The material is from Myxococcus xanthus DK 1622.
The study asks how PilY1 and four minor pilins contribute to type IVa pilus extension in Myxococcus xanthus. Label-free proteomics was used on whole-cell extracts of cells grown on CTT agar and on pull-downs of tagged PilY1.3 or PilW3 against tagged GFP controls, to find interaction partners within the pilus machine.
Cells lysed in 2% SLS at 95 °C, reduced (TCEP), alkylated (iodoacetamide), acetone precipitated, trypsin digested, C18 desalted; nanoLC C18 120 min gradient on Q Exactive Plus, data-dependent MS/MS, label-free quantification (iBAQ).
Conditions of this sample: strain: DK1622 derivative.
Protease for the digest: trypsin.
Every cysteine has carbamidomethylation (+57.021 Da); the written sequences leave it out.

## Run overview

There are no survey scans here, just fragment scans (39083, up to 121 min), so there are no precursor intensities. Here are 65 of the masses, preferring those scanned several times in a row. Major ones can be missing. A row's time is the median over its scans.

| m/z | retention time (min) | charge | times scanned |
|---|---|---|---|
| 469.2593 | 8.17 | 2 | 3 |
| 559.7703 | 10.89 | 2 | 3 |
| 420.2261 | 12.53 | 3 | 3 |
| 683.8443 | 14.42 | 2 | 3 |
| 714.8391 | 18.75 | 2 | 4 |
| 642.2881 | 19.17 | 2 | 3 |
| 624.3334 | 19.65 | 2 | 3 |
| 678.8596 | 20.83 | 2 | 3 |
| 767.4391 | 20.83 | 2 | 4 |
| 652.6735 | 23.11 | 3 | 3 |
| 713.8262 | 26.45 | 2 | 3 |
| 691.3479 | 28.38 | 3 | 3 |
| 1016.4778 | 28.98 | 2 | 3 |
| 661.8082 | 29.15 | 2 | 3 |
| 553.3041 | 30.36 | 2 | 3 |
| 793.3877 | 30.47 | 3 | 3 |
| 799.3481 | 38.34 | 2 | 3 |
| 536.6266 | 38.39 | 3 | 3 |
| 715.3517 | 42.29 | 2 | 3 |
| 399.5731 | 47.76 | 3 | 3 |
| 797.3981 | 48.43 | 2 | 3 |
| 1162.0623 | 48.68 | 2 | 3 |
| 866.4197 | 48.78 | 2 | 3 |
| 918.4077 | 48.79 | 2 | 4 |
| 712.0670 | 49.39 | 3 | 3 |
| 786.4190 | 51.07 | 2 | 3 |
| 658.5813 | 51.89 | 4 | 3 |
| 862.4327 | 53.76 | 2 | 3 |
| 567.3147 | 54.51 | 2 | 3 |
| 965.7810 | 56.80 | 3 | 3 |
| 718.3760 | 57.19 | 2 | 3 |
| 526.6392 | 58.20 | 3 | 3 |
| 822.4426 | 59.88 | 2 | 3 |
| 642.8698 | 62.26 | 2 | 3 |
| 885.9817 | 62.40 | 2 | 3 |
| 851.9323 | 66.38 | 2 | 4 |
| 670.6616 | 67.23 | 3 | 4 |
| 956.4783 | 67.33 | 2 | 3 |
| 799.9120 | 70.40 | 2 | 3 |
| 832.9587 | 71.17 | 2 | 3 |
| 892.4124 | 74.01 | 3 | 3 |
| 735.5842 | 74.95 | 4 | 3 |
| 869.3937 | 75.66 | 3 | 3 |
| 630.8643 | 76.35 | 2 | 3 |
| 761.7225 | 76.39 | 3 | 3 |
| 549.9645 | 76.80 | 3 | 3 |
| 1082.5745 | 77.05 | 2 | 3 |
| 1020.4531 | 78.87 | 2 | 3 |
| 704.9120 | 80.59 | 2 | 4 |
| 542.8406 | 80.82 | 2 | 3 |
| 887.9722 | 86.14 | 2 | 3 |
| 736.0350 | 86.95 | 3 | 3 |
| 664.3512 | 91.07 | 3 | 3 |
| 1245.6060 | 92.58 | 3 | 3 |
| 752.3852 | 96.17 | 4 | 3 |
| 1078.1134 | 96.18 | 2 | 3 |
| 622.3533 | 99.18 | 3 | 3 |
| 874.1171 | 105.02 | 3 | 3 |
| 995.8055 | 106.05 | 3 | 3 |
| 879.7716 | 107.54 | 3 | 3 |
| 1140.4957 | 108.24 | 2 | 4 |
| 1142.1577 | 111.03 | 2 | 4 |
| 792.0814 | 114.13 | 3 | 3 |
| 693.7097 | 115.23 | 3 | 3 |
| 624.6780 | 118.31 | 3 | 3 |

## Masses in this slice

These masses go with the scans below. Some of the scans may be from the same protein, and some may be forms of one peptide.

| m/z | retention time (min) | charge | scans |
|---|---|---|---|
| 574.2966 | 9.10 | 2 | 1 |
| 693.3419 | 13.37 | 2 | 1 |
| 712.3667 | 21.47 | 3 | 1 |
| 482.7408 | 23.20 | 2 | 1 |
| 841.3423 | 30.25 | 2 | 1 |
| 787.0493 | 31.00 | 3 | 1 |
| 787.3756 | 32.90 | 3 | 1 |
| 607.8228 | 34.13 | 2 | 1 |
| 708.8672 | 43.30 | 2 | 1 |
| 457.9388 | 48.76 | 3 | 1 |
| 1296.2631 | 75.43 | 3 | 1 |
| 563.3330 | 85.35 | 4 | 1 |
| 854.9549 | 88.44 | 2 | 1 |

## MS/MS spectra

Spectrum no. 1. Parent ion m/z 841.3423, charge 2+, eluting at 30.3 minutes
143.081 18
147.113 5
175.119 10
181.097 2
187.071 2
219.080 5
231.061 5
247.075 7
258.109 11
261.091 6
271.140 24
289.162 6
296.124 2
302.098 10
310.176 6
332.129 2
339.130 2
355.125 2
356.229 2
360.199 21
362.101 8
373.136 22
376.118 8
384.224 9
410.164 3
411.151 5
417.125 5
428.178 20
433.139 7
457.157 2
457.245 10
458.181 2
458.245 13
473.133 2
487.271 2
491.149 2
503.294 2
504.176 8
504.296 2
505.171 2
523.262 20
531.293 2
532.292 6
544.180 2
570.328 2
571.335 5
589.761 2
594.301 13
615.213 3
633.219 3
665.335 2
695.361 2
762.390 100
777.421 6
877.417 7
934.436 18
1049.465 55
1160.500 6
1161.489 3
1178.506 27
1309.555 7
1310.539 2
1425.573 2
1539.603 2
Peptide call: AADDMEN(+0.98)GDPAAYANR [99%]
Ions assigned:
762.390,y7
1049.465,y10
1178.506,y11
373.136,b4
360.199,y3
523.262,y4
143.081,b2
934.436,y9
594.301,y5
258.109,b3
302.098,internal ADD
175.119,y1
376.118,internal DME
504.176,b5
362.101,internal DDM
1309.555,y12
433.139,internal ADDM
877.417,y8
247.075,internal DM
289.162,y2
261.091,internal ME
1160.500,y11-H2O
231.061,internal DD
417.125,internal EN(+0.98)GD
219.080,internal DM-CO
1161.489,y11-NH3
633.219,b6
615.213,b6-H2O
589.761,y11²⁺
355.125,b4-H2O
1539.603,y14
665.335,y6
187.071,internal AD

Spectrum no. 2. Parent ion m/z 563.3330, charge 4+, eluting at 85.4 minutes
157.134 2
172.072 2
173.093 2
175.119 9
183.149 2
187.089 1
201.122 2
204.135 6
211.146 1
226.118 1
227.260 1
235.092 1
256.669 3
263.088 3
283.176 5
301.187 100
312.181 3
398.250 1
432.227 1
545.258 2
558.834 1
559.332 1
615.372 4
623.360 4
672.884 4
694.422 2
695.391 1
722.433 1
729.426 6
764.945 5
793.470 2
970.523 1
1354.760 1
Peptide call: LRQPQVALDILERYPVLAR [90%]
Ions assigned:
175.119,y1
729.426,y12²⁺
764.945,y13²⁺
615.372,y10²⁺
672.884,y11²⁺
623.360,b5
312.181,b5²⁺
793.470,b7
398.250,b3
559.332,y9²⁺ iso1
558.834,y9²⁺
722.433,b6

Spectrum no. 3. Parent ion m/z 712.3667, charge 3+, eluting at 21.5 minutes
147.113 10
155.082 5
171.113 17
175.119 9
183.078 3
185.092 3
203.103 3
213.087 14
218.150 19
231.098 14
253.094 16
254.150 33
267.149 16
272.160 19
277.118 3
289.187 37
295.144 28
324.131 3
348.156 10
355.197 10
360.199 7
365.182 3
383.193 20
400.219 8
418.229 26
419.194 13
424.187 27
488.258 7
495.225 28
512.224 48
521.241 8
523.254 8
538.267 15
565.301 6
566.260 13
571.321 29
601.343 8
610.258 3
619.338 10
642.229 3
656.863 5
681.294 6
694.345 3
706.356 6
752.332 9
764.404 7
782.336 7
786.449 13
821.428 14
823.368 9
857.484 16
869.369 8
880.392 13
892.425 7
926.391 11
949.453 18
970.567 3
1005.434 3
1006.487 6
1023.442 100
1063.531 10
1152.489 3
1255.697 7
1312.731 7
Peptide call: HDAANTAAAGPSTLASKPTPTR [99%]
Ions assigned:
571.321,y5
857.484,y8
253.094,b2
880.392,b10
786.449,y7
175.119,y1
823.368,b9
752.332,b8
1255.697,y12
1312.731,y13
681.294,b7
706.356,precursor-H2O³⁺
656.863,y13²⁺
970.567,y9
324.131,b3
610.258,b6

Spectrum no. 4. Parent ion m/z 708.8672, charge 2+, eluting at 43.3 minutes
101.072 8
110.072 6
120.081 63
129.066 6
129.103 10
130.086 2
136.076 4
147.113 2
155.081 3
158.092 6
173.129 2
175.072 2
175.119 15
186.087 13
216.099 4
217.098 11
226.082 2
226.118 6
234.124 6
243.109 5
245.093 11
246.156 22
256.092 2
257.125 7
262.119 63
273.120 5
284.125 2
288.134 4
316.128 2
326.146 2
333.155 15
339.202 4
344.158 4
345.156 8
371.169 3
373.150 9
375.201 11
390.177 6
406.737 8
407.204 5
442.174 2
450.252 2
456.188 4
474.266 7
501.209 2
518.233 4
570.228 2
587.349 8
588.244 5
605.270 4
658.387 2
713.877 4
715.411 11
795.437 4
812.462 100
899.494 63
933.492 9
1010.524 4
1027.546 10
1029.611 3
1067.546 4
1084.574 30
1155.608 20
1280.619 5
Peptide call: FNAGQSPGALVEAR [99%]
Ions assigned:
812.462,y8
262.119,b2
120.081,Imm-F
899.494,y9
1084.574,y11
246.156,y2
1155.608,y12
333.155,b3
175.119,y1
186.087,internal NA
715.411,y7
245.093,b2-NH3
375.201,y3
1027.546,y10
373.150,b4-NH3
101.072,Imm-Q
587.349,y5
406.737,y8²⁺
257.125,internal AGQ
474.266,y4
226.118,internal PGA
129.066,internal AG
158.092,y1-NH3
390.177,b4
234.124,a2
273.120,internal GQS
243.109,internal NAG
588.244,b6-NH3
1010.524,y10-NH3
216.099,internal QS
518.233,b5
344.158,internal AGQS
795.437,y8-NH3
605.270,b6
1067.546,y11-NH3
339.202,internal PGAL
155.081,internal PG
371.169,internal NAGQ
316.128,b3-NH3
658.387,y6
501.209,b5-NH3
450.252,y9²⁺

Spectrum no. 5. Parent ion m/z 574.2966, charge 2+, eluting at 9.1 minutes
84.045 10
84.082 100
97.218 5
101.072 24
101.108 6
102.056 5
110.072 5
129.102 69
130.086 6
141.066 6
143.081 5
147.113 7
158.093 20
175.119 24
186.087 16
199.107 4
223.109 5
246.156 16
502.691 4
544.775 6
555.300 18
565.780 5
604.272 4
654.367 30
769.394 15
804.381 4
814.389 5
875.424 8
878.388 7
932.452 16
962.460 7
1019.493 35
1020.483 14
Peptide call: KSYDVGSHVR [99%]
Ions assigned:
84.082,Imm-K-NH3
1019.493,y9
654.367,y6
175.119,y1
158.093,y1-NH3
555.300,y5
932.452,y8
769.394,y7
101.108,a1
110.072,Imm-H
565.780,precursor-NH3²⁺
199.107,b2-NH3

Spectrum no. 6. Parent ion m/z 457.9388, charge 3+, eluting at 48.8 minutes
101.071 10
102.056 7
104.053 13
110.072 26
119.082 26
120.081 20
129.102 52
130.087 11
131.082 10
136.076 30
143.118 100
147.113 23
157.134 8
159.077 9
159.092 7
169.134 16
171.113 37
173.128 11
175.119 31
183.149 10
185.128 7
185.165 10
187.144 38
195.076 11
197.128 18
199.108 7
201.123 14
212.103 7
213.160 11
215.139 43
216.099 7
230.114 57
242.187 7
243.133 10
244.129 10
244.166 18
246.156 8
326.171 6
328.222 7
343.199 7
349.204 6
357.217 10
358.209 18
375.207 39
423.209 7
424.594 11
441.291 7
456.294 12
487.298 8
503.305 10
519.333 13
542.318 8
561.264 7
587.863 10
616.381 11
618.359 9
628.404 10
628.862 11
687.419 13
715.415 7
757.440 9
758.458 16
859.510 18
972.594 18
Peptide call: AVTQLTAALKPMK [99%]
Ions assigned:
143.118,a2
129.102,y1-H2O
375.207,y3
171.113,b2
147.113,y1
859.510,y8
244.166,a3
972.594,y9
758.458,y7
687.419,y6
104.053,Imm-M
616.381,y5
130.087,y1-NH3
244.129,internal TAA
503.305,y4
101.071,Imm-Q
542.318,y10-NH3²⁺
343.199,internal TQL

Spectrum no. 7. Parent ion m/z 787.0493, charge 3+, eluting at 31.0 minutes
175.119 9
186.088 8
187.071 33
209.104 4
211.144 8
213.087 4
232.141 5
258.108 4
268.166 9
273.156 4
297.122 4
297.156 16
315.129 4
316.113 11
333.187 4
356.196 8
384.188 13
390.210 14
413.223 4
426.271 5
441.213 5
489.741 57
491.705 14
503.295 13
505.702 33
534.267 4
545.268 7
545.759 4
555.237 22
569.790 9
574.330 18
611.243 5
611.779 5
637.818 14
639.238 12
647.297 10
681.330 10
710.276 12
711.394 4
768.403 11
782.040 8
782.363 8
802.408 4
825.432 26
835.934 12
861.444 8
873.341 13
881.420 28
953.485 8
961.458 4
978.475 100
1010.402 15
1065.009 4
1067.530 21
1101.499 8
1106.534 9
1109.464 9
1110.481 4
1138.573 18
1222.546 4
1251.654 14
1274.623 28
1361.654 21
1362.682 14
Peptide call: GAGEETSGPLVSPAQPPANHEGTR [90%]
Ions assigned:
978.475,y9
489.741,y9²⁺
1274.623,y12
881.420,y8
1361.654,y13
297.156,internal PAQ
637.818,y12²⁺
384.188,internal SPAQ
835.934,y16²⁺
316.113,internal GEE
681.330,y13²⁺
175.119,y1
268.166,internal GPL
1106.534,y10
186.088,b3
441.213,y8²⁺
258.108,internal AGE
315.129,b4
297.122,b4-H2O
333.187,y3
961.458,y9-NH3

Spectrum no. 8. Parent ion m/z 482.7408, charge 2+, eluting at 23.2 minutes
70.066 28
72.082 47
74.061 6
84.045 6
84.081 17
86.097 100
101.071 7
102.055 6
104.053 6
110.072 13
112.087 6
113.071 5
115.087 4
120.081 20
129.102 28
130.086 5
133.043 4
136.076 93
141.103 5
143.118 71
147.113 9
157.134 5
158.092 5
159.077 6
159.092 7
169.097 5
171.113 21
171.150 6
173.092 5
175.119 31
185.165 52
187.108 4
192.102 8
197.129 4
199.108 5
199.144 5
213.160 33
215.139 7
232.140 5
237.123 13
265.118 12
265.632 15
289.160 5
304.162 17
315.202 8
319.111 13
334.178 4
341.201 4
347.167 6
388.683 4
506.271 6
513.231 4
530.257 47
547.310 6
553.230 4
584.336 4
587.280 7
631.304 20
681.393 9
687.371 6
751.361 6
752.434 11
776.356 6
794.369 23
Peptide call: GLYTPEER [99%]
Ions assigned:
86.097,Imm-L/I
136.076,Imm-Y
143.118,a2
530.257,y4
175.119,y1
70.066,Imm-P
794.369,y6
171.113,b2
631.304,y5
304.162,y2
265.632,y4²⁺
237.123,internal YT-CO
265.118,internal YT
102.055,Imm-E
84.045,Imm-E-H2O
74.061,Imm-T
776.356,y6-H2O
112.087,Imm-R-NH3
158.092,y1-NH3
199.108,internal TP
334.178,b3
388.683,y6-H2O²⁺
513.231,y4-NH3

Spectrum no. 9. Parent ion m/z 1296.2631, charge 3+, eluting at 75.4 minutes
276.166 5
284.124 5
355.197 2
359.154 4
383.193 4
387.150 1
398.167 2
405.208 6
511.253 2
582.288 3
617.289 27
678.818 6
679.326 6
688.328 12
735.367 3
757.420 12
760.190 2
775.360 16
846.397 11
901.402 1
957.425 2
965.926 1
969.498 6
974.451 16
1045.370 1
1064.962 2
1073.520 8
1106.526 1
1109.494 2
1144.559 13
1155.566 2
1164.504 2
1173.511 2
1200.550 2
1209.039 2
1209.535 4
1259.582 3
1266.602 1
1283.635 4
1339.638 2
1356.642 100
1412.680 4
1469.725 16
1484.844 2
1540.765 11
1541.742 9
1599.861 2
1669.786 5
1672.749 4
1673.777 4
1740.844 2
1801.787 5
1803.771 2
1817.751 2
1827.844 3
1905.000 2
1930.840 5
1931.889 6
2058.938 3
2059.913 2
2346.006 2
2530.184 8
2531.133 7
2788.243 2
Peptide call: LTAESVRPDWGAEEMEEQSAEALPDAVQASAPDETR at M+1 [98%]
Ions assigned:
1356.642,y13
617.289,y5
974.451,y9
775.360,y7
1469.725,y14
1144.559,y11
688.328,y6
757.420,b7
846.397,y8
1540.765,y15
1541.742,b14
2530.184,b23
1073.520,y10
679.326,y13²⁺ iso1
969.498,b9
678.818,y13²⁺
405.208,y3
284.124,internal PDA
1801.787,b16
276.166,y2
1930.840,b17
1669.786,y16
383.193,internal PDAV
1412.680,b13
1672.749,b15
1209.535,b22²⁺ iso1
359.154,internal SAEA
1283.635,b12
1259.582,y12
582.288,internal PDAVQA
1827.844,y18
735.367,y14²⁺
2058.938,b18
1155.566,b10
957.425,y9-NH3
1740.844,y17
1164.504,b21-H2O²⁺
1339.638,y13-NH3
1173.511,b21²⁺
511.253,internal PDAVQ
1209.039,b22²⁺
1064.962,b19-NH3²⁺
2346.006,b21
965.926,b17²⁺
1266.602,b12-NH3
387.150,internal EEQ
901.402,b16²⁺

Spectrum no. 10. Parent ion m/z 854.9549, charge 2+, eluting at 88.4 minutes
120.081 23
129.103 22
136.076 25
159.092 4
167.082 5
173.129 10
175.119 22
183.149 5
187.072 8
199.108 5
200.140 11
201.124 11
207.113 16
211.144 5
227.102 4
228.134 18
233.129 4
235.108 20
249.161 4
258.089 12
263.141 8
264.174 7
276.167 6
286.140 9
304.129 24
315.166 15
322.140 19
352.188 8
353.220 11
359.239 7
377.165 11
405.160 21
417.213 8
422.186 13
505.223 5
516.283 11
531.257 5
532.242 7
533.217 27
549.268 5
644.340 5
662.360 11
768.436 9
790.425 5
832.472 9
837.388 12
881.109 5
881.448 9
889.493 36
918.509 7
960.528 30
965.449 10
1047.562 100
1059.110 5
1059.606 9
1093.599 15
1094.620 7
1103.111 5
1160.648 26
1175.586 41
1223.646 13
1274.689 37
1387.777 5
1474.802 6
Peptide call: AYSINISAGGLCLLTR [65%] or AYSINLSAGGLCLLTR [30%]
The sequence fits with Ile and with Leu.
Ions assigned under the best match:
1274.689,y12
889.493,y8
960.528,y9
1160.648,y11
136.076,Imm-Y
304.129,b3-H2O
175.119,y1
235.108,b2
322.140,b3
228.134,internal IN
207.113,a2
315.166,internal SIN
201.124,internal SI
200.140,internal IN-CO
173.129,internal SI-CO
832.472,y7
417.213,b4-H2O
532.242,b5-NH3
1474.802,y14
276.167,y2
531.257,b5-H2O
1387.777,y13
644.340,b6-H2O
549.268,b5

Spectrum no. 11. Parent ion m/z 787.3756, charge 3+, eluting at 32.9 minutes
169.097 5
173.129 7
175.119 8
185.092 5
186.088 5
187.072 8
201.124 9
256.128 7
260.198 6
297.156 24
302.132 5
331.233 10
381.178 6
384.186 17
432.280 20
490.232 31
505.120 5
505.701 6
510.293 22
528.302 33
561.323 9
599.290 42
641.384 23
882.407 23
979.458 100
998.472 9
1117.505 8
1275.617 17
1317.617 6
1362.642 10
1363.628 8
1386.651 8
Relative to scan 7, this peptide measures about 0.98 Da heavier. Shared peaks include scan 7's b3 and y1. Shifted by that mass, divided by the ion's charge: scan 7's y8 to 882.407, y9 to 979.458, y9²⁺ to 490.232, y12 to 1275.617, y13 to 1362.642.
Peptide call: GAGEETSGPLVSPAQPPAN(+0.98)HEGTR [85%]
Ions assigned:
979.458,y9
599.290,y5
490.232,y9²⁺
297.156,internal PAQ
882.407,y8
1275.617,y12
384.186,internal SPAQ
1362.642,y13
998.472,b11
175.119,y1
187.072,internal GE
256.128,internal SPA
381.178,internal PPAN(+0.98)
185.092,internal SP
186.088,b3
169.097,internal PA

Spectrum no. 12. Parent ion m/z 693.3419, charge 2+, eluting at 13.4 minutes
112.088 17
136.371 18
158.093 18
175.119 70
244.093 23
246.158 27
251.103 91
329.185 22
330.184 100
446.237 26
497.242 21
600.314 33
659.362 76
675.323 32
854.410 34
Peptide call: GEGLGTPDGRPSSR [90%]
Ions assigned:
659.362,y6
175.119,y1
854.410,y8-NH3
600.314,y12²⁺
446.237,y4
244.093,b3
329.185,internal GLGT
497.242,b6-H2O
158.093,y1-NH3
112.088,Imm-R-NH3

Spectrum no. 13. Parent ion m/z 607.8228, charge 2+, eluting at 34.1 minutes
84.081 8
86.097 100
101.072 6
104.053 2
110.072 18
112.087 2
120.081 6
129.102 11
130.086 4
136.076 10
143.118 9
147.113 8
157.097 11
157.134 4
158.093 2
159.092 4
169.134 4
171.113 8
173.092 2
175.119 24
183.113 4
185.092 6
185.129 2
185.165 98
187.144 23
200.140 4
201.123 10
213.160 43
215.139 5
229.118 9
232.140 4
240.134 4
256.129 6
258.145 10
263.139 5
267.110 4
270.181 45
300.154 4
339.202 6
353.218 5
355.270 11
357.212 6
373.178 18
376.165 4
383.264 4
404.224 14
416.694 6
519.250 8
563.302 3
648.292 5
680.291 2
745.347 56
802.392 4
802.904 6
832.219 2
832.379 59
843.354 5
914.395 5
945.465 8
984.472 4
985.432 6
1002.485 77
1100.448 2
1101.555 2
Peptide call: LVGLSPEDQTR [99%]
Ions assigned:
86.097,Imm-L/I
185.165,a2
1002.485,y9
832.379,y7
745.347,y6
270.181,b3
213.160,b2
175.119,y1
373.178,y6²⁺
404.224,y3
129.102,internal VG-CO
355.270,a4
157.097,internal VG
201.123,internal LS
258.145,internal GLS
143.118,internal GL-CO
945.465,y8
171.113,internal GL
519.250,y4
185.092,internal SP
101.072,Imm-Q
357.212,internal VGLS
416.694,y7²⁺
648.292,y5
240.134,internal GLS-H2O
984.472,y9-H2O
383.264,b4
183.113,internal LS-H2O
112.087,Imm-R-NH3
158.093,y1-NH3
1101.555,y10

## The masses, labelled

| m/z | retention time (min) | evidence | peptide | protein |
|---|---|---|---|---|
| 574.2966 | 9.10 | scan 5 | KSYDVGSHVR | PilZ domain-containing protein (Q1D3N8) |
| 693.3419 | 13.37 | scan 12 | GEGLGTPDGRPSSR | Lantibiotic modification protein (Q1D8F5) |
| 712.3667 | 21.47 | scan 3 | HDAANTAAAGPSTLASKPTPTR | Cytochrome c (Q1DC02) |
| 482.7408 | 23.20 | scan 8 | GLYTPEER | Lantibiotic modification protein (Q1D8F5) |
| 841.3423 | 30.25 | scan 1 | AADDMEN(+0.98)GDPAAYANR | PilZ domain-containing protein (Q1D3N8) |
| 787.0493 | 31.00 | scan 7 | GAGEETSGPLVSPAQPPANHEGTR | Cytochrome c (Q1DC02) |
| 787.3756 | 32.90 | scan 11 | GAGEETSGPLVSPAQPPAN(+0.98)HEGTR | Cytochrome c (Q1DC02) |
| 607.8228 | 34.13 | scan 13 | LVGLSPEDQTR | Lantibiotic modification protein (Q1D8F5) |
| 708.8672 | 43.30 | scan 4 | FNAGQSPGALVEAR | Lantibiotic modification protein (Q1D8F5) |
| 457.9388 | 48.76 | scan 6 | AVTQLTAALKPMK | Lantibiotic modification protein (Q1D8F5) |
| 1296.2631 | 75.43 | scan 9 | LTAESVRPDWGAEEMEEQSAEALPDAVQASAPDETR at M+1 | Cytochrome c (Q1DC02) |
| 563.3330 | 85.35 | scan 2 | LRQPQVALDILERYPVLAR | Lantibiotic modification protein (Q1D8F5) |
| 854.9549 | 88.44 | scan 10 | AYSINISAGGLCLLTR (I or L uncertain) | PilZ domain-containing protein (Q1D3N8) |

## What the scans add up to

- Scans 1, 5 and 10: 3 peptides of PilZ domain-containing protein (MXAN_4567, Q1D3N8). These scans cover residues 26-41 and 67-92 of its 142 residues.
- Scans 2, 4, 6, 8, 12 and 13: 6 peptides of Lantibiotic modification protein (MXAN_2857, Q1D8F5). These scans cover residues 145-157, 219-237, 268-281, 638-648, 921-928 and 1089-1102 of its 1107 residues.
- Scans 3, 7, 9 and 11: 3 peptides of Cytochrome c (MXAN_1569, Q1DC02). These scans cover residues 271-306, 319-342 and 382-403 of its 496 residues.